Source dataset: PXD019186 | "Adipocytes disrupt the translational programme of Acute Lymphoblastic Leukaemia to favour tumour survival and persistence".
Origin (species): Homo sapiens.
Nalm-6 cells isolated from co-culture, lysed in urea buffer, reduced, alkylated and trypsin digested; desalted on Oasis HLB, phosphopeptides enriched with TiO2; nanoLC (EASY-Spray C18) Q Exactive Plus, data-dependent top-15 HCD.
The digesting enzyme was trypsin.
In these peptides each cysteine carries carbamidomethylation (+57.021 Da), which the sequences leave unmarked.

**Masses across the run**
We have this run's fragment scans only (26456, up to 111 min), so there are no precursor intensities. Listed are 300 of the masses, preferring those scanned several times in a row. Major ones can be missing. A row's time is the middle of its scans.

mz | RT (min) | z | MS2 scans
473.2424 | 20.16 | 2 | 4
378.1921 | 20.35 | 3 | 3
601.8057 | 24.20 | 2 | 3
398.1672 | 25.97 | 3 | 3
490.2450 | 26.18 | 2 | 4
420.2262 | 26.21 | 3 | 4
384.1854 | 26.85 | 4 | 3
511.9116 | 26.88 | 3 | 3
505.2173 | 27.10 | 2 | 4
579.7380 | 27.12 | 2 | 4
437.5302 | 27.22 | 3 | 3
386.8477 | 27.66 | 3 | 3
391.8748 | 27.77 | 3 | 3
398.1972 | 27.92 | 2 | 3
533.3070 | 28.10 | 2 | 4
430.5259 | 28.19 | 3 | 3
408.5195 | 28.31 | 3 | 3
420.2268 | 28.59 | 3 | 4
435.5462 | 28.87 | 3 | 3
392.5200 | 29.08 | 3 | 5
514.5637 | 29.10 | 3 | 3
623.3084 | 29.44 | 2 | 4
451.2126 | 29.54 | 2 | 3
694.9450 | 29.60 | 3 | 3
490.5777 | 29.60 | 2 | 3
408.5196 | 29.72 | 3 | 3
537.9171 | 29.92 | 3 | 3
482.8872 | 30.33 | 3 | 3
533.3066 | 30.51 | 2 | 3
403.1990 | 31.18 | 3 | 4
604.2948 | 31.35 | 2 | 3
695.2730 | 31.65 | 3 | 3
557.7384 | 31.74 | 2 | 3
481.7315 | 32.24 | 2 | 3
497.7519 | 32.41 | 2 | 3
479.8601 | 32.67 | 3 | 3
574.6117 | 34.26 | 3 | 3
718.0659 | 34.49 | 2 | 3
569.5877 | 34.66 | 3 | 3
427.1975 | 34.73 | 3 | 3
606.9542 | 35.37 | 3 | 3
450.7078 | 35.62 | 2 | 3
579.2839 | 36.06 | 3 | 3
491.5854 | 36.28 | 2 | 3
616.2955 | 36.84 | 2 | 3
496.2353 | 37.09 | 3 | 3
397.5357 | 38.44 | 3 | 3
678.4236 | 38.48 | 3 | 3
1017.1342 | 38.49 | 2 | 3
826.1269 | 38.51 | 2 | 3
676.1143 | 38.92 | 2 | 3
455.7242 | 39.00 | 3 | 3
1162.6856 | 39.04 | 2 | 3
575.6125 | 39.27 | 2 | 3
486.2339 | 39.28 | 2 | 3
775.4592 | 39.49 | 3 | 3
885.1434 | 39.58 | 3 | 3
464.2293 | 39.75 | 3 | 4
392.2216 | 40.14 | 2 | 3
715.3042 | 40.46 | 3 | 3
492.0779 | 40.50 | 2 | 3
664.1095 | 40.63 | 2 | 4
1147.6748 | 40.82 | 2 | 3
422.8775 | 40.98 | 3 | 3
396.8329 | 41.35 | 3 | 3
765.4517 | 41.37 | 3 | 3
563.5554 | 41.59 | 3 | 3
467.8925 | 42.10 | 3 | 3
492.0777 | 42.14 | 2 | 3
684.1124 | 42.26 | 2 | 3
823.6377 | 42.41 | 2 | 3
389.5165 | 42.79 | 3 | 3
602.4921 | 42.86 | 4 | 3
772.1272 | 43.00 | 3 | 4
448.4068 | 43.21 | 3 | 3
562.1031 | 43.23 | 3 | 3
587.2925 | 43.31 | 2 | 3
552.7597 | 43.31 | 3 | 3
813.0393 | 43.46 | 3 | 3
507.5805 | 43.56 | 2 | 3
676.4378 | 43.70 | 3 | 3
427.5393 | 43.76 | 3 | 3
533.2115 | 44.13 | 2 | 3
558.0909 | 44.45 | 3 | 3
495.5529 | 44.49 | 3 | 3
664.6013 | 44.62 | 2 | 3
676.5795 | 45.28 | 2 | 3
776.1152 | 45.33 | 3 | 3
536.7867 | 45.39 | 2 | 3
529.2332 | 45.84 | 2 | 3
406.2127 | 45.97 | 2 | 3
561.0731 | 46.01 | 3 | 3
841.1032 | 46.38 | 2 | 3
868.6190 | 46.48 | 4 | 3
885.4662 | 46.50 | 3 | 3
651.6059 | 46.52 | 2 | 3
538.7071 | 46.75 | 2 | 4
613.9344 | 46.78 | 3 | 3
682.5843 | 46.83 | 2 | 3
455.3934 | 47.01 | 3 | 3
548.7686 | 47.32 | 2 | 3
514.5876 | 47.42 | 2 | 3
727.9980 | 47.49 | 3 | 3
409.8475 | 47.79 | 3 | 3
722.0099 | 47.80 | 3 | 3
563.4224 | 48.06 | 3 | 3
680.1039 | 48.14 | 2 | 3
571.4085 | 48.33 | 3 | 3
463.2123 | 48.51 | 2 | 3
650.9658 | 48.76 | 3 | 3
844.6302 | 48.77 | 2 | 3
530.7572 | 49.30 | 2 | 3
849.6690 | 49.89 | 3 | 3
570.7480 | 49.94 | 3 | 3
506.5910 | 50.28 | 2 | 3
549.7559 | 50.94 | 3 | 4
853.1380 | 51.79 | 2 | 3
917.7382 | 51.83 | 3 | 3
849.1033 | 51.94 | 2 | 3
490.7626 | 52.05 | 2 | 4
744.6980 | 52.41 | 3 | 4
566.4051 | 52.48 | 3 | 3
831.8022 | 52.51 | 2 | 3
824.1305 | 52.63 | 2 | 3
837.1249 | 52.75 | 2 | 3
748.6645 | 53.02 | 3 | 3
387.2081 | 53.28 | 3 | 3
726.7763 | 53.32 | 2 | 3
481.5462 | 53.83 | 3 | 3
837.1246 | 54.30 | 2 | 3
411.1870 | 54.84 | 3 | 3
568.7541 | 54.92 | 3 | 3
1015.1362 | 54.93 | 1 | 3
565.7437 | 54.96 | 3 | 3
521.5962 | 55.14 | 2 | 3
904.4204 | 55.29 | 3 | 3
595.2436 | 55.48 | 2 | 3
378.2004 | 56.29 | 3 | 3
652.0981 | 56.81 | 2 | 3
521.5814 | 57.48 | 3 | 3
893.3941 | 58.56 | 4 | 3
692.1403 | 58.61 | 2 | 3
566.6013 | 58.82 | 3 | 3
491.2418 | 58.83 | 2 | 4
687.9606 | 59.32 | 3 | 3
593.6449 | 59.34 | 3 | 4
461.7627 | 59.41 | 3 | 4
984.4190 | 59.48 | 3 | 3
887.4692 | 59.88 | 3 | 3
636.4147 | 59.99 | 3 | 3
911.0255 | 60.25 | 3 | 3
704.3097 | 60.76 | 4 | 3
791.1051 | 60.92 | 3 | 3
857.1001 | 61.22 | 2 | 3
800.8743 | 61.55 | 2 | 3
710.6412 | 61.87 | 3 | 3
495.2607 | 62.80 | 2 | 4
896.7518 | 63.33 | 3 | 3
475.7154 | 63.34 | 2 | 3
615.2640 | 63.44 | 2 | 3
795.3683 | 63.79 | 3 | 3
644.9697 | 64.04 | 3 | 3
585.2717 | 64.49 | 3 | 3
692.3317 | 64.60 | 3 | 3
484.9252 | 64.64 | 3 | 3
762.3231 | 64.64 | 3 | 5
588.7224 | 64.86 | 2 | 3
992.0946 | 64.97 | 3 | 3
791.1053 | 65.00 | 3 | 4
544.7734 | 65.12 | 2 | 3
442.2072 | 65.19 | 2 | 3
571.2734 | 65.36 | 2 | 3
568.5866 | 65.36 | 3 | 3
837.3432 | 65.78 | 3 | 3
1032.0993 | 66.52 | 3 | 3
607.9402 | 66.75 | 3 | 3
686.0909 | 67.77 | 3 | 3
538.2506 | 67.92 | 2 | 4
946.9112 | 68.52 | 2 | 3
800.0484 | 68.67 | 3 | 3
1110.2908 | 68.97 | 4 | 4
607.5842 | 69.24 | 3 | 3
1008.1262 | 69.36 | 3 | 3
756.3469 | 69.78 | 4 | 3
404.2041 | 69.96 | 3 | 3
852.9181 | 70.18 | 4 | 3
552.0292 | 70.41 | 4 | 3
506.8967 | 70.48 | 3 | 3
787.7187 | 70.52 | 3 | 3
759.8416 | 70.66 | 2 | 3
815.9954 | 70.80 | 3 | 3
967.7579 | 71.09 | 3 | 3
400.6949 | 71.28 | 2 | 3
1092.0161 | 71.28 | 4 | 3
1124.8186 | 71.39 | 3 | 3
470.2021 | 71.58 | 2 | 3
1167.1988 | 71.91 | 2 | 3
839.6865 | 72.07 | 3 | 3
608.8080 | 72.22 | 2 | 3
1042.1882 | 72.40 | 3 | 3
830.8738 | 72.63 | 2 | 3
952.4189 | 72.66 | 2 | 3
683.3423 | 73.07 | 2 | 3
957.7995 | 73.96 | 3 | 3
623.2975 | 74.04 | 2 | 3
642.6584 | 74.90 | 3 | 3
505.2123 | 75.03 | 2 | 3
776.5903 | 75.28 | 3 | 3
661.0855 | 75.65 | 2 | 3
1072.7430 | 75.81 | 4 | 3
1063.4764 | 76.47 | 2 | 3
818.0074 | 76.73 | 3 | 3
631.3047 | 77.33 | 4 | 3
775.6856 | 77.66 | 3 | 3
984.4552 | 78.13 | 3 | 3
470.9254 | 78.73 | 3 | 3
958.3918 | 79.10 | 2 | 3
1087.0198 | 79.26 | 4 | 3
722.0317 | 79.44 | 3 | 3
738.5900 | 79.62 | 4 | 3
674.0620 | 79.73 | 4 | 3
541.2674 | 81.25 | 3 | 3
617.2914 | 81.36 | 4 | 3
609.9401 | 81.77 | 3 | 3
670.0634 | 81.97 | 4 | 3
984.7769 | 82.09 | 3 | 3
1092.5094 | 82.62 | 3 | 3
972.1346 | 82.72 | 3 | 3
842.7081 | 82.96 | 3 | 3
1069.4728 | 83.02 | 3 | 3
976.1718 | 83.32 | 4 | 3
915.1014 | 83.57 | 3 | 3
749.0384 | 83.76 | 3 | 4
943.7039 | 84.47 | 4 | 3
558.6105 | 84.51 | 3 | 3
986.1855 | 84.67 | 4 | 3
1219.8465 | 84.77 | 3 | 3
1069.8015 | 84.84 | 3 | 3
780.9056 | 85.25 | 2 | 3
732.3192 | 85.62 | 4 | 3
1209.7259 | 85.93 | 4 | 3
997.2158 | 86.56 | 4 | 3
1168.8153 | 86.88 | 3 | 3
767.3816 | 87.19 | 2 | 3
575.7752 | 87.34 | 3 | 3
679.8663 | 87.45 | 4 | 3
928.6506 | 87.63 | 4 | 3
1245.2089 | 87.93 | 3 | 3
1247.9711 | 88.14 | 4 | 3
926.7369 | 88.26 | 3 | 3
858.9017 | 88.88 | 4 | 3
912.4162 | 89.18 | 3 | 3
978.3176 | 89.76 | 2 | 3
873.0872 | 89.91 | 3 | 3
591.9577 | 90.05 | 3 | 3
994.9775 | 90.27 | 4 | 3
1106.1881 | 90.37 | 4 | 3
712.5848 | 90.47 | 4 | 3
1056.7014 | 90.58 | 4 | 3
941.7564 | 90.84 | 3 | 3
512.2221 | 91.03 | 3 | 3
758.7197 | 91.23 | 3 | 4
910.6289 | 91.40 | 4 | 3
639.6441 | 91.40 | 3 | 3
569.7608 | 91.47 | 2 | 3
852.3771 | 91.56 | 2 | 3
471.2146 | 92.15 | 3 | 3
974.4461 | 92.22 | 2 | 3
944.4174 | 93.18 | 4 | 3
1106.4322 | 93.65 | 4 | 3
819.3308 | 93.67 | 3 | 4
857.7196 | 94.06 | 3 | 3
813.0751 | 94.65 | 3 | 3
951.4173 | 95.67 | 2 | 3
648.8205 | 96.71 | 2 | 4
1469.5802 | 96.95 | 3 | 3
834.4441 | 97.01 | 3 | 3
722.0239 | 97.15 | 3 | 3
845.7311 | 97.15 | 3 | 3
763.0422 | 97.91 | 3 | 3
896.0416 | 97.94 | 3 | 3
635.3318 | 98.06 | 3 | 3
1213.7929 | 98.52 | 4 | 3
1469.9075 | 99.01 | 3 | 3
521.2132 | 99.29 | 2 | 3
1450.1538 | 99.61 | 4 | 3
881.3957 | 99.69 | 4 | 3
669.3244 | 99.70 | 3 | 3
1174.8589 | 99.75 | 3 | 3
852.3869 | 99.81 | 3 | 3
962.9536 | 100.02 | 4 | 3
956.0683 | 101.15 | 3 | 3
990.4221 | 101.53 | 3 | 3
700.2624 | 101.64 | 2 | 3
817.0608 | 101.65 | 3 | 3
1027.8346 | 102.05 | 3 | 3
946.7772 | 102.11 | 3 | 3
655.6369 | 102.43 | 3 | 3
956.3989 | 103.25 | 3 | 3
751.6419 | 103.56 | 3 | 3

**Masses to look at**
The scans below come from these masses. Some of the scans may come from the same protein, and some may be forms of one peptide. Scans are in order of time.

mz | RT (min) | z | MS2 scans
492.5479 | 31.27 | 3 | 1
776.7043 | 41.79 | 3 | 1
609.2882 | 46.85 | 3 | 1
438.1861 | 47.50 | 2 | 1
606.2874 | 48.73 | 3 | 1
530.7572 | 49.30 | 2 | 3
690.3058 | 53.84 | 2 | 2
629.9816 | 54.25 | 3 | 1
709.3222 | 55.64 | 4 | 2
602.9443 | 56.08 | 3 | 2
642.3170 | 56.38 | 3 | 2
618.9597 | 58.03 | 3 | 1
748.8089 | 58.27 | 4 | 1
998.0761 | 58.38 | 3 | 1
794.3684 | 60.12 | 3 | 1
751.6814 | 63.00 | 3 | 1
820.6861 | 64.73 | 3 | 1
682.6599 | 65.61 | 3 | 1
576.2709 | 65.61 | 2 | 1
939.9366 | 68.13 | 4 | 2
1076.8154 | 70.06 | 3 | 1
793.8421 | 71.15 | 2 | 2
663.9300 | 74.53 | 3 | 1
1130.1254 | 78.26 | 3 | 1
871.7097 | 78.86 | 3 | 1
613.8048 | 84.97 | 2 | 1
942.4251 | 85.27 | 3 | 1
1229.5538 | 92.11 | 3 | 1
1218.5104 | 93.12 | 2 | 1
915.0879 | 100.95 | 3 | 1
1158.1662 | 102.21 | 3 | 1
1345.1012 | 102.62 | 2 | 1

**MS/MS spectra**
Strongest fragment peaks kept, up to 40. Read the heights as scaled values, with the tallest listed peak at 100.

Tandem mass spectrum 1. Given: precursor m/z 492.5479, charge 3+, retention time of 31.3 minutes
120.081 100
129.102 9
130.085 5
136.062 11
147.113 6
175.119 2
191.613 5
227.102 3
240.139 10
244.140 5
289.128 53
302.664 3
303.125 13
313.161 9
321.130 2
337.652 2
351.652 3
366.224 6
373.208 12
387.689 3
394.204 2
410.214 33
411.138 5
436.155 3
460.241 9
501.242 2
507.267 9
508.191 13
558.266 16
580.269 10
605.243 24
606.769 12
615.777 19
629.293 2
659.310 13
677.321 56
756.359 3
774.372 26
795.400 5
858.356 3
Peak annotations:
y1+ +K: 147.11
b2+ +SR: 244.14
b3+ +S(+79.97): 411.14
b4+ +P: 508.19
b5+ +P: 605.24
b5++: 303.13
y1-H2O+: 129.10
y1-NH3+: 130.09
b3-H3PO4+: 313.16
b4-H3PO4+: 410.21
b5-H3PO4+: 507.27
Leading candidate: SRS(+79.97)PPTSELM(+15.99)M(+15.99)K (90%)
From: Centrosomal P4.1-associated protein (CPAP, Q9HC77)

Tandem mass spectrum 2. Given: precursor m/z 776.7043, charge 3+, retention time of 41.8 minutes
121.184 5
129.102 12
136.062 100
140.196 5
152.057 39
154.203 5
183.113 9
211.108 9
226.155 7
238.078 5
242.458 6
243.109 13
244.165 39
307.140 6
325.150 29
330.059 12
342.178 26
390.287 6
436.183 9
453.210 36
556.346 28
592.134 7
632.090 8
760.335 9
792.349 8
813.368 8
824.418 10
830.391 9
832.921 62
Peak annotations:
y2+ +PK: 244.17
y5+ +PSK: 556.35
b2+ +(-17.03)-QV: 211.11
b3+ +N: 325.15
b4+ +Q: 453.21
y1-H2O+: 129.10
y2-H2O+: 226.16
y16-H3PO4++: 832.92
b3-H2O+: 307.14
b4-NH3+: 436.18
a2+: 183.11
int(NQ): 243.11
int(VNQ): 342.18
Leading candidate: (-17.03)-QVNQISGAHNTSDKQT(+79.97)PSKPK (50%) / (-17.03)-QVNQISGAHNTS(+79.97)DKQTPSKPK (15%) / (-17.03)-QVNQIS(+79.97)GAHNTSDKQTPSKPK (10%) / (-17.03)-QVNQISGAHNT(+79.97)SDKQTPSKPK (10%)
Positional isomers that this scan does not fully resolve.
From: Denticleless protein homolog (DTL, Q9NZJ0)

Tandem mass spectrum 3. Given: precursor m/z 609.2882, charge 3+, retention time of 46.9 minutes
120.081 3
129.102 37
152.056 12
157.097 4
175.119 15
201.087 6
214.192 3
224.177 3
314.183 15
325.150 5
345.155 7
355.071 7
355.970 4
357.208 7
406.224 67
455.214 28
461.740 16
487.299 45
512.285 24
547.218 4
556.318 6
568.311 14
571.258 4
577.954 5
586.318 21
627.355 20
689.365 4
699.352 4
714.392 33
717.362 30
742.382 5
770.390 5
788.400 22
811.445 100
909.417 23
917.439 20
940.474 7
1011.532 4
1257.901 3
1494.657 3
Peak annotations:
y1+ +R: 175.12
y4+ +PSK: 487.30
y8+: 909.42
y8++: 455.21
b3+ +KID: 357.21
b6+ +AGT: 586.32
b7+ +M: 717.36
b8+ +A: 788.40
b9+ +E: 917.44
y5-H3PO4+: 556.32
y6-H3PO4+: 627.36
y6-H3PO4++: 314.18
y7-H3PO4+: 714.39
y8-H3PO4+: 811.45
y8-H3PO4++: 406.22
y9-H3PO4+: 940.47
y10-H3PO4+: 1011.53
b2-H2O+: 224.18
b6-H2O+: 568.31
b7-H2O+: 699.35
b8-H2O+: 770.39
a2+: 214.19
a7+: 689.37
int(AE): 201.09
Leading candidate: KIDAGTMAEPSAS(+79.97)PSKR (99%)
From: Uncharacterized protein C9orf40 (C9orf40, Q8IXQ3)

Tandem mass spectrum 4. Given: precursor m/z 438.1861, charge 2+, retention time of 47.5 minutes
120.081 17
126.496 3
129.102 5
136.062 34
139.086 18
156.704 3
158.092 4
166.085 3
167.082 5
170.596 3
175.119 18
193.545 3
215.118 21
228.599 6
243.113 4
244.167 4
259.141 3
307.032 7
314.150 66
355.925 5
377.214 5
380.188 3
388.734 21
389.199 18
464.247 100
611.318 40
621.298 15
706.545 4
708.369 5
Peak annotations:
y1+ +R: 175.12
y3+ +TT: 377.21
y4+ +S: 464.25
y5+ +F: 611.32
y6+ +P: 708.37
y1-NH3+: 158.09
y2-NH3+: 259.14
b2-H3PO4+: 167.08
b3-H3PO4+: 314.15
prec-H3PO4++: 389.20
immonium F: 120.08
Leading candidate: S(+79.97)PFSTTR (99%)
From: E3 ubiquitin-protein ligase Praja-1 (PJA1, Q8NG27)

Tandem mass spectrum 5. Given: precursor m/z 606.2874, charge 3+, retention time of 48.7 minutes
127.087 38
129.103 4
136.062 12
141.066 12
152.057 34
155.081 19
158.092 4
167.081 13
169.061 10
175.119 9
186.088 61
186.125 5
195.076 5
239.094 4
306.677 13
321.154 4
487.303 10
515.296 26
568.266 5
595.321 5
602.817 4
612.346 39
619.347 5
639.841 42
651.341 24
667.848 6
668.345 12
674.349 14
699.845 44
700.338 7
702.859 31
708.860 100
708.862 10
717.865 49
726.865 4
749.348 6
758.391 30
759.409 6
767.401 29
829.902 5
Peak annotations:
y1+ +R: 175.12
y5+: 515.30
y6+ +P: 612.35
y6++: 306.68
y7+ +F: 759.41
y11++: 639.84
b2+ +AN: 186.09
y6-NH3+: 595.32
y12-H3PO4++: 674.35
y13-H3PO4++: 717.87
y14-H3PO4++: 767.40
b2-NH3+: 169.06
a2+: 158.09
Leading candidate: ANVSS(+79.97)PHREFPPATAR (98%)
From: Proteasome inhibitor PI31 subunit (PSMF1, Q92530)

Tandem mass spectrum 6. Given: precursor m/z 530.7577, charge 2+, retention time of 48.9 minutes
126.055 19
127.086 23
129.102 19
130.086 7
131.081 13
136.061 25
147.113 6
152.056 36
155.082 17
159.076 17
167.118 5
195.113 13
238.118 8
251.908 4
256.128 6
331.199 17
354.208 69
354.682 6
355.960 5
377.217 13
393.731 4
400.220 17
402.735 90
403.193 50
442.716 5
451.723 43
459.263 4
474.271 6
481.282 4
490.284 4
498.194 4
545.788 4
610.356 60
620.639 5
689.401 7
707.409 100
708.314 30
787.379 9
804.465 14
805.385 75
Peak annotations:
y1+ +K: 147.11
y3+ +PS: 331.20
y4+ +S(+79.97): 498.19
y7+ +PPI: 805.39
y7++: 403.19
y8++ +P: 451.72
b2+ +TG: 159.08
b3+ +P: 256.13
y1-H2O+: 129.10
y1-NH3+: 130.09
y4-H3PO4+: 400.22
y6-H3PO4+: 610.36
y7-H3PO4+: 707.41
y7-H2O+: 787.38
y7-H3PO4++: 354.21
y8-H3PO4+: 804.47
y8-H3PO4++: 402.74
y8-H2O++: 442.72
b3-H2O+: 238.12
a2+: 131.08
int(GP-CO): 127.09
int(GP): 155.08
int(PP-CO): 167.12
int(PP): 195.11
Leading candidate: TGPPPIS(+79.97)PSK (98%)
From: Transcription cofactor vestigial-like protein 4 (VGLL4, Q14135)

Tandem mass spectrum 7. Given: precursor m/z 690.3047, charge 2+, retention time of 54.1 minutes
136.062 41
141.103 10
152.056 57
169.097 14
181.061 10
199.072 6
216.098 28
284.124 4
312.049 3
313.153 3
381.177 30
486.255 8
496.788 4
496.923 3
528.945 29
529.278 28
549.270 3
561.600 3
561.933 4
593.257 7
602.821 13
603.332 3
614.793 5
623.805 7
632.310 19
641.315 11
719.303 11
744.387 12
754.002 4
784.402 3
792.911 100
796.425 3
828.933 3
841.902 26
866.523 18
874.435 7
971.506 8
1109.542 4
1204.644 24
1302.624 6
Peak annotations:
y8+: 874.44
y9+ +P: 971.51
y9++: 486.26
prec-H3PO4++: 641.32
Leading candidate: GPSS(+79.97)PPTTTAPMR (45%) / GPS(+79.97)SPPTTTAPMR (10%)
Positional isomers that this scan does not fully resolve.
From: DNA helicase MCM9 (MCM9, Q9NXL9), if the peptide is right

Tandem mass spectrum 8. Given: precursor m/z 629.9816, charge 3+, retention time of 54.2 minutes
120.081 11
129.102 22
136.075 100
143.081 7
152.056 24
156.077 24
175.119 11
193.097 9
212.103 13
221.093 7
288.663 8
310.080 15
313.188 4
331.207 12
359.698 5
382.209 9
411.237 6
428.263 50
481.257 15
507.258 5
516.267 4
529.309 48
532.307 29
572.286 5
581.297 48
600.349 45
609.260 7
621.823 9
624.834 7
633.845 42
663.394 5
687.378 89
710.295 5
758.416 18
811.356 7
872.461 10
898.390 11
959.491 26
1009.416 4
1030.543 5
Peak annotations:
y1+ +R: 175.12
y3+ +VG: 331.21
y4+ +P: 428.26
b2++ +KK: 129.10
y4-NH3+: 411.24
y6-NH3+: 687.38
y7-NH3+: 758.42
b6-H3PO4++: 313.19
immonium Y: 136.08
Leading candidate: KKGS(+79.97)EIQSSSALYPVGR isolated at M+1 (20%) / KKGSEIQSSSALY(+79.97)PVGR isolated at M+1 (15%) / KKGSEIQSSS(+79.97)ALYPVGR isolated at M+1 (10%) / KKGSEIQS(+79.97)SSALYPVGR isolated at M+1 (5%)
Positional isomers that this scan does not fully resolve.
From: Histone-lysine N-methyltransferase 2A (KMT2A, Q03164), if the peptide is right

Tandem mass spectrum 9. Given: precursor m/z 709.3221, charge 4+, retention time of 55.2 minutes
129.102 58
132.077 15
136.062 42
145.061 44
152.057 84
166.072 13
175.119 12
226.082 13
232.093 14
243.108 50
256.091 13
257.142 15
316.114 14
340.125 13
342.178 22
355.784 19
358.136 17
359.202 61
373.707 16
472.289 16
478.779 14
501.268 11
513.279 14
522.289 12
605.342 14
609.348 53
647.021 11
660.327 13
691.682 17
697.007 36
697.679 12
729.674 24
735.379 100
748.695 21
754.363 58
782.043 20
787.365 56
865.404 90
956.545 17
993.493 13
Peak annotations:
y1+ +R: 175.12
y3+ +PS: 359.20
y4+ +I: 472.29
y5+ +H: 609.35
y6++ +H: 373.71
y8+ +PI: 956.55
y8++: 478.78
y9++ +S: 522.29
y13++: 735.38
b2+ +SG: 145.06
b3+ +S: 232.09
y3-NH3+: 342.18
b5-H3PO4+: 358.14
Leading candidate: SGSGS(+79.97)VGN(+0.98)GSSRYSPSQNSPIHHIPSR isolated at M+1 (85%)
From: Bcl-2-associated transcription factor 1 (BCLAF1, Q9NYF8)

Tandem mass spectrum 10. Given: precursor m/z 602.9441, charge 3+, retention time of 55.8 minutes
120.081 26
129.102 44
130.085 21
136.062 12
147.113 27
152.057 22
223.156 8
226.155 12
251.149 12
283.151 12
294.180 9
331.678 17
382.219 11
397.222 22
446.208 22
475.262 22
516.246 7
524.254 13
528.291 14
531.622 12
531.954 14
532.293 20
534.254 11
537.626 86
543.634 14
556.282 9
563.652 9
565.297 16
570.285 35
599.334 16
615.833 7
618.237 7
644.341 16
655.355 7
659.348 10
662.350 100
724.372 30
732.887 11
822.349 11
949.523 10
Peak annotations:
y1+ +K: 147.11
y2+ +F: 294.18
y5+ +PSS: 565.30
y5++: 283.15
y6+ +P: 662.35
y6++: 331.68
y1-H2O+: 129.10
y1-NH3+: 130.09
y6-H2O+: 644.34
b4-H3PO4+: 382.22
b6-H3PO4+: 556.28
b7-H3PO4+: 655.36
b8-H3PO4+: 822.35
b10-H3PO4++: 524.25
prec-H3PO4+++: 570.29
int(PK): 226.16
int(PPSSF): 516.25
immonium F: 120.08
Leading candidate: RGS(+79.97)VSSVS(+79.97)PKPPSSFK (55%) / RGSVSS(+79.97)VS(+79.97)PKPPSSFK (20%) / RGSVS(+79.97)SVS(+79.97)PKPPSSFK (20%)
Positional isomers that this scan does not fully resolve.
From: Denticleless protein homolog (DTL, Q9NZJ0)

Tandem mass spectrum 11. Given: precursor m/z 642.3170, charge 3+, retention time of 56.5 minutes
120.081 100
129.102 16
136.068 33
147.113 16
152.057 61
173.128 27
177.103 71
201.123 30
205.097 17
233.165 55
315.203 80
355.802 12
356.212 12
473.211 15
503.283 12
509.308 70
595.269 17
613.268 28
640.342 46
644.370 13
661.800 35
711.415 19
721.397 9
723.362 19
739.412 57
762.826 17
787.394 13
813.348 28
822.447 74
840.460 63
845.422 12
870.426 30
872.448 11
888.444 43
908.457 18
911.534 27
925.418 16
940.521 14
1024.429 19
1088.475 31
Peak annotations:
y1+ +K: 147.11
y3+ +PA: 315.20
y5+ +ST: 503.28
b6+: 640.34
b7+ +V: 739.41
b8+ +T: 840.46
y1-H2O+: 129.10
y2-NH3+: 201.12
y8-H3PO4+: 787.39
y9-H3PO4+: 888.44
b7-H2O+: 721.40
b8-H2O+: 822.45
a7+: 711.42
Leading candidate: ESRPGLVTVTS(+79.97)SQSTPAK (45%) / ESRPGLVTVTSS(+79.97)QSTPAK (30%) / ESRPGLVTVT(+79.97)SSQSTPAK (5%)
Positional isomers that this scan does not fully resolve.
From: Denticleless protein homolog (DTL, Q9NZJ0)

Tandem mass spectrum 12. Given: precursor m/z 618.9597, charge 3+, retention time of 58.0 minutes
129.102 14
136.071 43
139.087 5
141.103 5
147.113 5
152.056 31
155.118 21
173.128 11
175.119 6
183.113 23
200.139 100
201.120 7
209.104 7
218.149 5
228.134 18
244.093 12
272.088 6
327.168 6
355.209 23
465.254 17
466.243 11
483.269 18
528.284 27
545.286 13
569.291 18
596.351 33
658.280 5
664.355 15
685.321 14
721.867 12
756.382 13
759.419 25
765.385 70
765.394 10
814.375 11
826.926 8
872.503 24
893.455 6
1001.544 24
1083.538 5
Peak annotations:
y1+ +K: 147.11
y2+ +A: 218.15
y3+ +H: 355.21
y4+ +Q: 483.27
y5+ +I: 596.35
y6+ +Y: 759.42
y7+ +L: 872.50
y8+ +E: 1001.54
y13++: 814.38
b2+ +NL: 228.13
y1-H2O+: 129.10
y2-NH3+: 201.12
y4-H2O+: 465.25
y4-NH3+: 466.24
y11-H3PO4++: 664.36
y12-H3PO4++: 721.87
y13-H3PO4++: 765.39
a2+: 200.14
int(HA): 209.10
Leading candidate: NLSDS(+79.97)EKELYIQHAK (98%)
From: Transcription factor A, mitochondrial (TFAM, Q00059)

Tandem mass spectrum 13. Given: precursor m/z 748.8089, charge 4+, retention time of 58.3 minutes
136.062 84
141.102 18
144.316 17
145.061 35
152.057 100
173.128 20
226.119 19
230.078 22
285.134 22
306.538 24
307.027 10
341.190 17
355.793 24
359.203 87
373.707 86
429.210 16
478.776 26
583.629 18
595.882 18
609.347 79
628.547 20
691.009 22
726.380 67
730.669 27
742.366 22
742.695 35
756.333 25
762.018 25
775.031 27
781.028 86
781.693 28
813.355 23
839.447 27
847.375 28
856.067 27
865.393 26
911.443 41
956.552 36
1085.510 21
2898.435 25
Peak annotations:
y3+ +PSR: 359.20
y5+ +HI: 609.35
y6++ +H: 373.71
y8+ +PI: 956.55
y8++: 478.78
y19+++: 756.33
y21+++ +GN: 813.36
b2+ +SG: 145.06
y3-H2O+: 341.19
y13-H3PO4++: 726.38
Leading candidate: SGSGS(+79.97)VGNGSSRYS(+79.97)PSQNS(+79.97)PIHHIPSR (15%) / SGS(+79.97)GSVGNGSSRYS(+79.97)PSQNS(+79.97)PIHHIPSR (15%) / SGSGSVGNGSS(+79.97)RYS(+79.97)PSQNS(+79.97)PIHHIPSR (10%) / SGSGSVGNGS(+79.97)SRYS(+79.97)PSQNS(+79.97)PIHHIPSR (5%)
Positional isomers that this scan does not fully resolve.
From: Bcl-2-associated transcription factor 1 (BCLAF1, Q9NYF8), if the peptide is right

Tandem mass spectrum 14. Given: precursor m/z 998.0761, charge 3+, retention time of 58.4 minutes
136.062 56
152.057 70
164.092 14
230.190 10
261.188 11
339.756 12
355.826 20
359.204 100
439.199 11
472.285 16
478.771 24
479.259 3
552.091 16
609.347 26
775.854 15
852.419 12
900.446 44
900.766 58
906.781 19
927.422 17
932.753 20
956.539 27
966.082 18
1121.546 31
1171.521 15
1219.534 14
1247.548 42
Peak annotations: none
Leading candidate: not identified

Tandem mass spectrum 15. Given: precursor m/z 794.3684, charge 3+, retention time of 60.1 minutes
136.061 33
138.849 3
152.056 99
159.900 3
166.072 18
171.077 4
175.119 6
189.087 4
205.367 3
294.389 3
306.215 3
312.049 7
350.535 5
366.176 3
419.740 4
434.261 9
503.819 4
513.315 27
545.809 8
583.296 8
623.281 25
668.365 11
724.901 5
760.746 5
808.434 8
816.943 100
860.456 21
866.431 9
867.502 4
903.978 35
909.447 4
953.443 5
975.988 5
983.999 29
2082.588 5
Peak annotations:
y1+ +R: 175.12
y4+ +PQI: 513.32
y7++ +PTR: 434.26
y17++: 909.45
b2+ +TS: 189.09
y10-H3PO4++: 545.81
y13-H3PO4++: 668.37
y14-H3PO4++: 724.90
y16-H3PO4++: 816.94
y17-H3PO4++: 860.46
y18-H3PO4++: 903.98
y19-H3PO4++: 984.00
b2-H2O+: 171.08
Leading candidate: TSQCSSPSLSASPGS(+79.97)PTRPQIR (95%)
From: Zinc finger E-box-binding homeobox 1 (ZEB1, P37275)

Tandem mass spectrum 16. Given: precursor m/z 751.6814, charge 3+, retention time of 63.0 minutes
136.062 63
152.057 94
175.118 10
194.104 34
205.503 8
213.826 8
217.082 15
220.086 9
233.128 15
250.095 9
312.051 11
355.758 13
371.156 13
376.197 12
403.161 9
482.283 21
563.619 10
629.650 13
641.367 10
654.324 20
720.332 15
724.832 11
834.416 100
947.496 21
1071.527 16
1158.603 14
Peak annotations:
y1+ +R: 175.12
y4+ +GLH: 482.28
y6+ +GD: 654.32
y7++ +P: 376.20
y9+ +PV: 947.50
y11+ +PN: 1158.60
y4-NH3++: 233.13
y17-H3PO4++: 834.42
b4-H2O+: 371.16
Leading candidate: ATSEVPGSQAS(+79.97)PNPVPGDGLHR (75%) / ATSEVPGS(+79.97)QASPNPVPGDGLHR (15%)
Positional isomers that this scan does not fully resolve.
From: Target of EGR1 protein 1 (TOE1, Q96GM8)

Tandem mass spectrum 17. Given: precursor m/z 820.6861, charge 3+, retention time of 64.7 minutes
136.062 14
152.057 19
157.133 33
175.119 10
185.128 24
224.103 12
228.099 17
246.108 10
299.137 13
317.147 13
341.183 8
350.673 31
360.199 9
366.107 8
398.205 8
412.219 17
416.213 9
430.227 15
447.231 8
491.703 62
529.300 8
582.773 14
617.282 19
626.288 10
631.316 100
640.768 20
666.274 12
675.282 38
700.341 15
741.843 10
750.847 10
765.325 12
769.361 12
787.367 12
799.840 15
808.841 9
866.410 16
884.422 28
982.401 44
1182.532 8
Peak annotations:
y1+ +R: 175.12
y3+ +GQ: 360.20
y4+ +S: 447.23
y6+ +PS: 631.32
y9+ +PSS(+79.97): 982.40
y9++: 491.70
y13++: 640.77
b2+ +AL: 185.13
b5+ +SSA: 430.23
b6+ +V: 529.30
y7-H3PO4+: 700.34
y7-H3PO4++: 350.67
y8-H3PO4+: 787.37
y9-H3PO4+: 884.42
y14-H3PO4++: 675.28
b4-H2O+: 341.18
b5-H2O+: 412.22
a2+: 157.13
int(SSA-H2O): 228.10
int(SSA): 246.11
int(PGGS): 299.14
int(PTS(+79.97)): 366.11
Leading candidate: ALSSAVQASPTS(+79.97)PGGSPSS(+79.97)PSSGQR (45%) / ALSSAVQAS(+79.97)PTSPGGSPSS(+79.97)PSSGQR (45%)
Positional isomers that this scan does not fully resolve.
From: Histone-lysine N-methyltransferase 2A (KMT2A, Q03164)

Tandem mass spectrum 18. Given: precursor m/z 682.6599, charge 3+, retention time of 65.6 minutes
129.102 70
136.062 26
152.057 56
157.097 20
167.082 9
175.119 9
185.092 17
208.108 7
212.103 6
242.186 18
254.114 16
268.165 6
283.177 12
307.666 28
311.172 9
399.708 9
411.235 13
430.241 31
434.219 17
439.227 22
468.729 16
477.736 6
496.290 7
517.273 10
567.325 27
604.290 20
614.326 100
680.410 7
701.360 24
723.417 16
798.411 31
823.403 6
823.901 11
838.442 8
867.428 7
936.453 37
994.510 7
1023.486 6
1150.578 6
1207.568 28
Peak annotations:
y1+ +R: 175.12
y7+: 823.40
b2+ +KI: 242.19
b7+: 936.45
b7++: 468.73
prec++: 1023.49
Leading candidate: KIRLDT(+79.97)ETEGVPS(+79.97)TAIR (55%) / KIRLDT(+79.97)ET(+79.97)EGVPSTAIR (10%) / KIRLDTET(+79.97)EGVPS(+79.97)TAIR (10%) / KIRLDT(+79.97)ETEGVPST(+79.97)AIR (10%)
Positional isomers that this scan does not fully resolve.
From: Cyclin-dependent kinase 2 (CDK2, P24941), if the peptide is right

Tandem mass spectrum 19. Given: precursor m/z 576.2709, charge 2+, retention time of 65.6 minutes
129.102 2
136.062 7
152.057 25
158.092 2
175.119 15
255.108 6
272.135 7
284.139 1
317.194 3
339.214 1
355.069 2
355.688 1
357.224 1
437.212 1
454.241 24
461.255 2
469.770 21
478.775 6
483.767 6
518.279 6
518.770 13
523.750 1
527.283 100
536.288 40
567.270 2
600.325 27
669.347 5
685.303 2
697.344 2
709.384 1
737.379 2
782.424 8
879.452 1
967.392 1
Peak annotations:
y1+ +R: 175.12
y3+ +AA: 317.19
y5+ +PW: 600.33
b2+ +DR: 272.14
y1-NH3+: 158.09
y6-H3PO4+: 669.35
y7-H3PO4+: 782.42
y8-H3PO4++: 469.77
b2-NH3+: 255.11
b4-H3PO4+: 454.24
b6-H3PO4+: 737.38
b8-H3PO4+: 879.45
a3+: 357.22
prec-H3PO4++: 527.28
prec-H2O++: 567.27
int(PW): 284.14
Leading candidate: DRLS(+79.97)PWAAR (99%)
From: Centrosomal protein of 128 kDa (CEP128, Q6ZU80)

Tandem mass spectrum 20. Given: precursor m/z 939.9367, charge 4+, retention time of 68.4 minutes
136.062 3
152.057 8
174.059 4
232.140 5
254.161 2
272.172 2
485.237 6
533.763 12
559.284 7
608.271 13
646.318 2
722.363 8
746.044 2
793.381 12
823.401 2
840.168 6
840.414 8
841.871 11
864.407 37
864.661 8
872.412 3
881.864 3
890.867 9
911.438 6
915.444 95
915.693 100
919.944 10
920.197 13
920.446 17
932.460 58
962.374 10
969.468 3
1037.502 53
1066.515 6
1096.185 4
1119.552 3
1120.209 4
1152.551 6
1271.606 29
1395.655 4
Peak annotations:
y2+ +GR: 232.14
y6+: 646.32
y8+ +PE: 872.41
y9+ +P: 969.47
y9++: 485.24
y10+ +P: 1066.52
y10++: 533.76
y13+ +PTM: 1395.66
y19++: 1037.50
y23++: 1271.61
y25+++ +PR: 932.46
y29+++: 1096.19
b1+ +(+42.01)-M: 174.06
b8+: 962.37
b10++ +PR: 608.27
b8-H3PO4+: 864.41
b10-H3PO4++: 559.28
b14-H3PO4++: 793.38
prec-H3PO4++++: 915.44
int(PR): 254.16
int(PRPQQD): 722.36
prec-H3PO4++++ isotope: 915.69
Leading candidate: (+42.01)-MEPAPARS(+79.97)PRPQQDPARPQEPTMPPPETPSEGR (90%)
From: Protein PML (PML, P29590)

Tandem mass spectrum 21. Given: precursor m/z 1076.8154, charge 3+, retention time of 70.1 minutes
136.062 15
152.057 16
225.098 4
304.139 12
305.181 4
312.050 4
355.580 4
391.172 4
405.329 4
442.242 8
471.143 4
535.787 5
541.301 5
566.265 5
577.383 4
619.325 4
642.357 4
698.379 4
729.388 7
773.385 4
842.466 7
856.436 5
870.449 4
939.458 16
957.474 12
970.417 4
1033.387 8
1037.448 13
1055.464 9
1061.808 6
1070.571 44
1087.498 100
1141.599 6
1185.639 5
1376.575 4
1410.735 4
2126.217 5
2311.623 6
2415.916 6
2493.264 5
Peak annotations:
y3+ +SAK: 305.18
y4+ +H: 442.24
y5+ +V: 541.30
y6+ +T: 642.36
y7+ +S: 729.39
y8+ +L: 842.47
y10+ +PM: 1070.57
y10++: 535.79
y11+ +A: 1141.60
y21++: 1087.50
b10+: 1055.46
b3-H3PO4+: 304.14
b4-H3PO4+: 391.17
b4-H2O+: 471.14
b9-H3PO4+: 856.44
b10-H3PO4+: 957.47
b10-H2O+: 1037.45
int(HS): 225.10
Leading candidate: S(+79.97)PHSPSPIATPPSQSSSCSDAPMLSTVHSAK (65%) / SPHS(+79.97)PSPIATPPSQSSSCSDAPMLSTVHSAK (15%) / SPHSPS(+79.97)PIATPPSQSSSCSDAPMLSTVHSAK (5%)
Positional isomers that this scan does not fully resolve.
From: Bcl-2-associated transcription factor 1 (BCLAF1, Q9NYF8)

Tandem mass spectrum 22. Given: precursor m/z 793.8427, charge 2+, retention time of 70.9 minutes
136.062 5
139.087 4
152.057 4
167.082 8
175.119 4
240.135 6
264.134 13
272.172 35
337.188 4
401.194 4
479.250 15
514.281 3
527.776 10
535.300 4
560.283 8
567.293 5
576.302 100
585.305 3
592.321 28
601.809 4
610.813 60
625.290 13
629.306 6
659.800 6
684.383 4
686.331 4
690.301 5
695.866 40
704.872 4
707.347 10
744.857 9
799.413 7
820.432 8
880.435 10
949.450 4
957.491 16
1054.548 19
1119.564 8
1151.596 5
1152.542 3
Peak annotations:
y1+ +R: 175.12
y2+ +P: 272.17
y6+: 690.30
y11++: 625.29
y5-H3PO4+: 535.30
y6-H3PO4+: 592.32
y7-H3PO4+: 707.35
y8-H3PO4+: 820.43
y9-H3PO4+: 957.49
y9-H3PO4++: 479.25
y10-H3PO4+: 1054.55
y10-H3PO4++: 527.78
y11-H3PO4+: 1151.60
y11-H3PO4++: 576.30
y12-H3PO4++: 659.80
b3-H3PO4+: 240.14
b4-H3PO4+: 337.19
b7-H3PO4+: 684.38
b8-H3PO4+: 799.41
prec-H3PO4++: 744.86
int(PPHLD): 560.28
Leading candidate: AVS(+79.97)PPHLDGPPS(+79.97)PR (99%)
From: Protein PML (PML, P29590)

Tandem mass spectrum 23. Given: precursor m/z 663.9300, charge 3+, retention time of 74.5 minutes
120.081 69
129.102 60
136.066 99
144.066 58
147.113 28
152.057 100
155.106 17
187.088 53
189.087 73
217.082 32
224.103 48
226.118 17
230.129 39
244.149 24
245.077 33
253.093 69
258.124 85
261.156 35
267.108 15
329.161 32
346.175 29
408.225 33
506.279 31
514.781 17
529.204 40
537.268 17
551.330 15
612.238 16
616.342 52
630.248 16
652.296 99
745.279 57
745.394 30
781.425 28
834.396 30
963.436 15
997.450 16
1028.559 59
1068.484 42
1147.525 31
Peak annotations:
y1+ +K: 147.11
y2+ +N: 261.16
y3+ +F: 408.23
y4+ +E: 537.27
y5+ +D: 652.30
b2+ +DT: 217.08
b5+ +FEH: 630.25
b6+ +D: 745.28
y1-H2O+: 129.10
y7-H3PO4+: 834.40
y8-H3PO4+: 963.44
y10-H3PO4+: 1147.53
b5-H2O+: 612.24
a2+: 189.09
int(FEHD): 529.20
immonium F: 120.08
Leading candidate: DTFEHDPSES(+79.97)IDEFNK (85%) / DTFEHDPS(+79.97)ESIDEFNK (15%)
Positional isomers that this scan does not fully resolve.
From: Bcl-2-associated transcription factor 1 (BCLAF1, Q9NYF8)

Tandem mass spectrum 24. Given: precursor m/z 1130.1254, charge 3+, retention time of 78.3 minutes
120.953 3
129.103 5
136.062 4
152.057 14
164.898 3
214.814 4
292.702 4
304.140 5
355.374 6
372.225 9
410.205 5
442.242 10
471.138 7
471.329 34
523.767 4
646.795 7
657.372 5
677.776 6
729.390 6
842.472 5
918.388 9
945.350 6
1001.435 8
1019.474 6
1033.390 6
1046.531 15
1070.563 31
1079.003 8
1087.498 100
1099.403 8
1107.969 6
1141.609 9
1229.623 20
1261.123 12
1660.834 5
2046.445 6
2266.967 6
Peak annotations:
y4+: 442.24
y7+ +STV: 729.39
y8+ +L: 842.47
y10+ +PM: 1070.56
y11+ +A: 1141.61
y21++: 1087.50
y1-H2O+: 129.10
b3-H3PO4+: 304.14
b4-H3PO4+: 471.14
int(PPSQ): 410.21
Leading candidate: S(+79.97)PHS(+79.97)PS(+79.97)PIATPPSQSSSCSDAPMLSTVHSAK (60%) / S(+79.97)PHS(+79.97)PSPIAT(+79.97)PPSQSSSCSDAPMLSTVHSAK (20%)
Positional isomers that this scan does not fully resolve.
From: Bcl-2-associated transcription factor 1 (BCLAF1, Q9NYF8), if the peptide is right

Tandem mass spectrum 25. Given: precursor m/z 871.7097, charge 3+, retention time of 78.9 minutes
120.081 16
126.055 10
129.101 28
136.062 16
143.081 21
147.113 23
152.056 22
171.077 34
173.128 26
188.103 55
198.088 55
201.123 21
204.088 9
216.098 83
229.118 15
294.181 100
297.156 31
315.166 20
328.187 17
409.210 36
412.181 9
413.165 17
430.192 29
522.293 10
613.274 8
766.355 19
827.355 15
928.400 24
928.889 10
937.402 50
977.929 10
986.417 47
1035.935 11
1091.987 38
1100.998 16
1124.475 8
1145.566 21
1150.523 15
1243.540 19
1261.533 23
Peak annotations:
y1+ +K: 147.11
y2+ +F: 294.18
y3+ +D: 409.21
y4+ +I: 522.29
y6+ +DE: 766.36
y17++: 1035.94
b2+ +NT: 216.10
b3+ +V: 315.17
b4+ +D: 430.19
y1-H2O+: 129.10
y10-H3PO4+: 1124.48
y11-H3PO4+: 1261.53
y16-H3PO4++: 937.40
y19-H3PO4++: 1101.00
y20-H3PO4++: 1150.52
b2-H2O+: 198.09
b3-H2O+: 297.16
b4-H2O+: 412.18
b4-NH3+: 413.17
a2+: 188.10
int(TV-CO): 173.13
int(TV): 201.12
int(DL): 229.12
int(VDL): 328.19
immonium F: 120.08
Leading candidate: NTVDLVTTCHIHS(+79.97)SSDDEIDFK (40%) / NTVDLVTTCHIHSS(+79.97)SDDEIDFK (35%) / NTVDLVTTCHIHSSS(+79.97)DDEIDFK (20%)
Positional isomers that this scan does not fully resolve.
From: Serine/threonine-protein phosphatase 6 regulatory subunit 3 (PPP6R3, Q5H9R7)

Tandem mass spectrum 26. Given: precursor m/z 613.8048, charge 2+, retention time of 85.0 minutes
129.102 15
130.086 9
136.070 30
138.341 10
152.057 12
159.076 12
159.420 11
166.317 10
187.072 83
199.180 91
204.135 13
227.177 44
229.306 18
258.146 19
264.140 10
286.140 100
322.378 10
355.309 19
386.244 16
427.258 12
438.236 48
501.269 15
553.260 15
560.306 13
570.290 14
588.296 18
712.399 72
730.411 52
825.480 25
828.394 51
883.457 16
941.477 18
Peak annotations:
y2+ +GK: 204.14
y8+: 828.39
y9+ +L: 941.48
b2+ +GE: 187.07
b3+ +V: 286.14
y1-H2O+: 129.10
y1-NH3+: 130.09
y4-H2O+: 386.24
y6-H3PO4+: 560.31
y8-H3PO4+: 730.41
b5-H2O+: 438.24
a2+: 159.08
a3+: 258.15
Leading candidate: GEVLGLS(+79.97)SSLGK (40%) / GEVLGLSSS(+79.97)LGK (35%) / GEVLGLSS(+79.97)SLGK (15%)
Positional isomers that this scan does not fully resolve.
From: BLOC-3 complex member HPS4 (HPS4, Q9NQG7)

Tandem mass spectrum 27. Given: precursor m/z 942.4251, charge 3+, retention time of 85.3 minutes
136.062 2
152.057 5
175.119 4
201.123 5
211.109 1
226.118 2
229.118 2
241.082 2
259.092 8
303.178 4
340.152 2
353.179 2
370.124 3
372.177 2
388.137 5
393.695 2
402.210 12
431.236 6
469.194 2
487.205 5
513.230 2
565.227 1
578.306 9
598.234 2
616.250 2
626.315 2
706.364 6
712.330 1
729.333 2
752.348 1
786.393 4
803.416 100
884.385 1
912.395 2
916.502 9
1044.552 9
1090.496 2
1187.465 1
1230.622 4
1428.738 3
Peak annotations:
y1+ +R: 175.12
y2+ +Q: 303.18
y3+ +Q: 431.24
y4+ +F: 578.31
y5+ +Q: 706.36
y6+ +P: 803.42
y6++: 402.21
y7+ +I: 916.50
y8+ +Q: 1044.55
y10+ +GE: 1230.62
y12+ +PT: 1428.74
b2+ +EV: 229.12
b4+ +EE: 487.21
b5+ +E: 616.25
b6+ +L: 729.33
y6-NH3+: 786.39
y6-NH3++: 393.70
b2-H2O+: 211.11
b3-H2O+: 340.15
b4-H2O+: 469.19
b5-H2O+: 598.23
a2+: 201.12
int(PQ): 226.12
int(EE-H2O): 241.08
int(EE): 259.09
int(EEE-H2O): 370.12
int(EEL): 372.18
int(EEE): 388.14
int(PTGEQ): 513.23
int(PTGEQI): 626.32
Leading candidate: EVEEELATSGGQS(+79.97)PTGEQIPQFQQR (80%) / EVEEELATS(+79.97)GGQSPTGEQIPQFQQR (10%) / EVEEELAT(+79.97)SGGQSPTGEQIPQFQQR (5%)
Positional isomers that this scan does not fully resolve.
From: Microtubule-actin cross-linking factor 1, isoforms 1/2/3/4/5 (MACF1, Q9UPN3)

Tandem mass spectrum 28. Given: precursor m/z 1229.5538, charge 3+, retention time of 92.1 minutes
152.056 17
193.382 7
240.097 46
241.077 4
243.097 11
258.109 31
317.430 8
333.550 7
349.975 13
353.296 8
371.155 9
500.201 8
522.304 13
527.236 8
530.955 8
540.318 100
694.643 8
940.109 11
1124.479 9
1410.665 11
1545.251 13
Peak annotations:
y5+: 540.32
b2+ +(+42.01)-AE: 243.10
b3+ +Q: 371.16
b4+ +E: 500.20
y25-H3PO4++: 1410.67
y28-H3PO4++: 1545.25
int(EQ-H2O): 240.10
int(EQ): 258.11
Leading candidate: (+42.01)-AEQEPTAEQLAQIAAENEEDEHS(+79.97)VNYKPPAQK (40%) / (+42.01)-AEQEPT(+79.97)AEQLAQIAAENEEDEHSVNYKPPAQK (15%)
Positional isomers that this scan does not fully resolve.
From: Rho GDP-dissociation inhibitor 1 (ARHGDIA, P52565), if the peptide is right

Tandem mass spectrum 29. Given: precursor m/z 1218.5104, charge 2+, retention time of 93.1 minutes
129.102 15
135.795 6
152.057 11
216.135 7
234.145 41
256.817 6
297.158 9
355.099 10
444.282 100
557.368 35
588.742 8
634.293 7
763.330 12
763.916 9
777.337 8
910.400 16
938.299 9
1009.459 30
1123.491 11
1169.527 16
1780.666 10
Peak annotations:
y2+ +SK: 234.15
y4+ +PI: 444.28
y5+ +L: 557.37
b6+: 634.29
b7+ +E: 763.33
b8+ +F: 910.40
b9+ +V: 1009.46
b10+ +N: 1123.49
y1-H2O+: 129.10
y2-H2O+: 216.14
prec-H3PO4++: 1169.53
Leading candidate: KGGEFDEFVNDDT(+79.97)DDDLPISK (90%)
From: RNA polymerase-associated protein CTR9 homolog (CTR9, Q6PD62)

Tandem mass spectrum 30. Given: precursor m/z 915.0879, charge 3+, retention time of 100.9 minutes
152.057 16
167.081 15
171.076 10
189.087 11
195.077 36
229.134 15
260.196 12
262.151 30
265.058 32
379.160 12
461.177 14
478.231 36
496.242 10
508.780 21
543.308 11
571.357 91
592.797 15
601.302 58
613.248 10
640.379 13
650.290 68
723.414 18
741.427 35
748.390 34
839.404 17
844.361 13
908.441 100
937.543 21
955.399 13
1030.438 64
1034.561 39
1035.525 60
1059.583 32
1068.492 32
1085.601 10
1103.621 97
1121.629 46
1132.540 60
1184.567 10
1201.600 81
Peak annotations:
y2+ +SR: 262.15
y5+ +PVL: 571.36
y7+ +TS(+79.97): 839.40
y9+ +PV: 1035.53
y11++ +PS(+79.97): 650.29
b8+: 844.36
b10+ +EG: 1030.44
y6-H3PO4+: 640.38
y7-H3PO4+: 741.43
y9-H3PO4+: 937.54
y11-H3PO4+: 1201.60
y11-H3PO4++: 601.30
b5-H2O+: 496.24
b9-H2O+: 955.40
int(TS-H2O): 171.08
int(TS): 189.09
int(PS(+79.97)): 265.06
int(PS(+79.97)PV): 461.18
Leading candidate: EPTSVSENEGISTIPS(+79.97)PVTS(+79.97)PVLSR (90%)
From: Phospholipase DDHD1 (DDHD1, Q8NEL9)

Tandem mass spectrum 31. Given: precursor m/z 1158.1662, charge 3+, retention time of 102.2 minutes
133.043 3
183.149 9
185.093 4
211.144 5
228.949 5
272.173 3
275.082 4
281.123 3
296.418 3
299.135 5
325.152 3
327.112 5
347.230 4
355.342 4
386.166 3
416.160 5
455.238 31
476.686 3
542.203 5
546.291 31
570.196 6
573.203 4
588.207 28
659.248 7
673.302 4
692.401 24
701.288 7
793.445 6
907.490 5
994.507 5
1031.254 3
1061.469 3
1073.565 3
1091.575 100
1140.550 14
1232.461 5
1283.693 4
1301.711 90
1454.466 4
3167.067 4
Peak annotations:
y3+ +SIK: 347.23
y6+ +PTF: 692.40
y7+ +T: 793.45
y8+ +N: 907.49
y10+ +PS: 1091.58
y10++: 546.29
y12+ +PL: 1301.71
b2+ +CN: 275.08
b5+ +PSN: 573.20
y10-H2O+: 1073.57
y12-H2O+: 1283.69
b14-NH3+: 1454.47
a1+: 133.04
int(LP-CO): 183.15
int(PS): 185.09
int(LP): 211.14
int(NPS-H2O): 281.12
int(NPS): 299.14
int(PSNS): 386.17
int(CAPS): 416.16
int(PSCAGD): 588.21
Leading candidate: CNPSNSS(+79.97)PSSAACAPSCAGDLPLPSNTPTFSIK (60%) / CNPSNS(+79.97)SPSSAACAPSCAGDLPLPSNTPTFSIK (10%) / CNPSNSSPSS(+79.97)AACAPSCAGDLPLPSNTPTFSIK (5%) / CNPSNSSPS(+79.97)SAACAPSCAGDLPLPSNTPTFSIK (5%)
Positional isomers that this scan does not fully resolve.
From: Denticleless protein homolog (DTL, Q9NZJ0)

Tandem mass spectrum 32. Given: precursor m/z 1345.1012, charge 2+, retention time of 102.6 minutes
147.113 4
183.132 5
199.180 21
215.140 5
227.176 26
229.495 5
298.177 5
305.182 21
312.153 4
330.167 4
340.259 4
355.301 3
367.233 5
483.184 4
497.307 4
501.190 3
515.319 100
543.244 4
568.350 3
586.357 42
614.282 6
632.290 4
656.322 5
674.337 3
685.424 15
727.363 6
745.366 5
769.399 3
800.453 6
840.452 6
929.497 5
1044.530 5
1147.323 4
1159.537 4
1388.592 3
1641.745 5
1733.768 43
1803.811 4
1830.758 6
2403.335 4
Peak annotations:
y1+ +K: 147.11
y3+ +SA: 305.18
y5+ +PL: 515.32
y6+ +A: 586.36
y7+ +V: 685.42
y8+ +D: 800.45
y9+ +E: 929.50
y10+ +D: 1044.53
y11+ +D: 1159.54
b2+ +LI: 227.18
b3+ +L: 340.26
y5-H2O+: 497.31
y6-H2O+: 568.35
y13-H3PO4+: 1388.59
y16-H3PO4+: 1733.77
b9-H2O+: 840.45
a2+: 199.18
int(LT): 215.14
int(PLS): 298.18
int(LTD-H2O): 312.15
int(LTD): 330.17
Leading candidate: LILTDSGSAPTFCS(+79.97)DDEDVAPLSAK (75%) / LILTDSGSAPT(+79.97)FCSDDEDVAPLSAK (20%)
Positional isomers that this scan does not fully resolve.
From: Protein FAM193A (FAM193A, P78312)

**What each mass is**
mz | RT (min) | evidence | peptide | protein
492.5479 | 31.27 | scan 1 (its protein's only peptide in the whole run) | SRS(+79.97)PPTSELM(+15.99)M(+15.99)K | CPAP (rests on one peptide)
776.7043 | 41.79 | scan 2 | (-17.03)-QVNQISGAHNTSDKQT(+79.97)PSKPK (site uncertain) | DTL
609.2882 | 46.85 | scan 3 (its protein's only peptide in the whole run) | KIDAGTMAEPSAS(+79.97)PSKR | C9orf40 (rests on one peptide)
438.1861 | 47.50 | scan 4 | S(+79.97)PFSTTR | PJA1
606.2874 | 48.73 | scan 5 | ANVSS(+79.97)PHREFPPATAR | PSMF1
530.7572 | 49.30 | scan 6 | TGPPPIS(+79.97)PSK | VGLL4
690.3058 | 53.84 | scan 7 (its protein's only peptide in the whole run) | GPSS(+79.97)PPTTTAPMR (only a guess) | MCM9, if the peptide is right (rests on one peptide)
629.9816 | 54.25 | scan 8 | KKGS(+79.97)EIQSSSALYPVGR isolated at M+1 (only a guess) | KMT2A, if the peptide is right
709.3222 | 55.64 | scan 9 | SGSGS(+79.97)VGN(+0.98)GSSRYSPSQNSPIHHIPSR isolated at M+1 | BCLAF1
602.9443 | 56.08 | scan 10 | RGS(+79.97)VSSVS(+79.97)PKPPSSFK (site uncertain) | DTL
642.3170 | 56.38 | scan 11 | ESRPGLVTVTS(+79.97)SQSTPAK (site uncertain) | DTL
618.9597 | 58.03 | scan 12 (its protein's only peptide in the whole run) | NLSDS(+79.97)EKELYIQHAK | TFAM (rests on one peptide)
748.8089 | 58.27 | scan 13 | SGSGS(+79.97)VGNGSSRYS(+79.97)PSQNS(+79.97)PIHHIPSR (only a guess) | BCLAF1, if the peptide is right
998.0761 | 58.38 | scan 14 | unlabelled | -
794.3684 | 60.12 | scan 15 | TSQCSSPSLSASPGS(+79.97)PTRPQIR | ZEB1
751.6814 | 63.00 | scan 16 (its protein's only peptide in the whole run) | ATSEVPGSQAS(+79.97)PNPVPGDGLHR (site uncertain) | TOE1 (rests on one peptide)
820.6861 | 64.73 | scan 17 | ALSSAVQASPTS(+79.97)PGGSPSS(+79.97)PSSGQR (site uncertain) | KMT2A
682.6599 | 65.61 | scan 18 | KIRLDT(+79.97)ETEGVPS(+79.97)TAIR (uncertain) | CDK2, if the peptide is right
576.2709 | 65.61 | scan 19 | DRLS(+79.97)PWAAR | CEP128
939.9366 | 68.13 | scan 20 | (+42.01)-MEPAPARS(+79.97)PRPQQDPARPQEPTMPPPETPSEGR | PML
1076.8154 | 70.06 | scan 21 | S(+79.97)PHSPSPIATPPSQSSSCSDAPMLSTVHSAK (site uncertain) | BCLAF1
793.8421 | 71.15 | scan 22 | AVS(+79.97)PPHLDGPPS(+79.97)PR | PML
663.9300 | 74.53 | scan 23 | DTFEHDPSES(+79.97)IDEFNK (site uncertain) | BCLAF1
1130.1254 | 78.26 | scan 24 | S(+79.97)PHS(+79.97)PS(+79.97)PIATPPSQSSSCSDAPMLSTVHSAK (uncertain) | BCLAF1, if the peptide is right
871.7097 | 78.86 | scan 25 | NTVDLVTTCHIHS(+79.97)SSDDEIDFK (site uncertain) | PPP6R3
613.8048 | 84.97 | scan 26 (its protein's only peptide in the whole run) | GEVLGLS(+79.97)SSLGK (site uncertain) | HPS4 (rests on one peptide)
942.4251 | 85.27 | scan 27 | EVEEELATSGGQS(+79.97)PTGEQIPQFQQR (site uncertain) | MACF1
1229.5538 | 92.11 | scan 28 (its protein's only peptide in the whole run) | (+42.01)-AEQEPTAEQLAQIAAENEEDEHS(+79.97)VNYKPPAQK (only a guess) | ARHGDIA, if the peptide is right (rests on one peptide)
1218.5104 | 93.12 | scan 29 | KGGEFDEFVNDDT(+79.97)DDDLPISK | CTR9
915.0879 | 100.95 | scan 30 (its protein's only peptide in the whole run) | EPTSVSENEGISTIPS(+79.97)PVTS(+79.97)PVLSR | DDHD1 (rests on one peptide)
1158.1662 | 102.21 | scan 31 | CNPSNSS(+79.97)PSSAACAPSCAGDLPLPSNTPTFSIK (site uncertain) | DTL
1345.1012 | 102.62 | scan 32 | LILTDSGSAPTFCS(+79.97)DDEDVAPLSAK (site uncertain) | FAM193A

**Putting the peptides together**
- Scans 2, 10, 11 and 31: 4 peptides of Denticleless protein homolog (DTL, Q9NZJ0). These scans cover residues 181-201, 415-432, 438-470 and 483-498 of its 730 residues.
- Scans 9, 21 and 23: 3 peptides of Bcl-2-associated transcription factor 1 (BCLAF1, Q9NYF8). These scans cover residues 189-204, 225-255 and 272-298 of its 920 residues. Scans 13 and 24 may belong here too.
- Scans 20 and 22: 2 peptides of Protein PML (PML, P29590). These scans cover residues 1-33 and 516-529 of its 882 residues.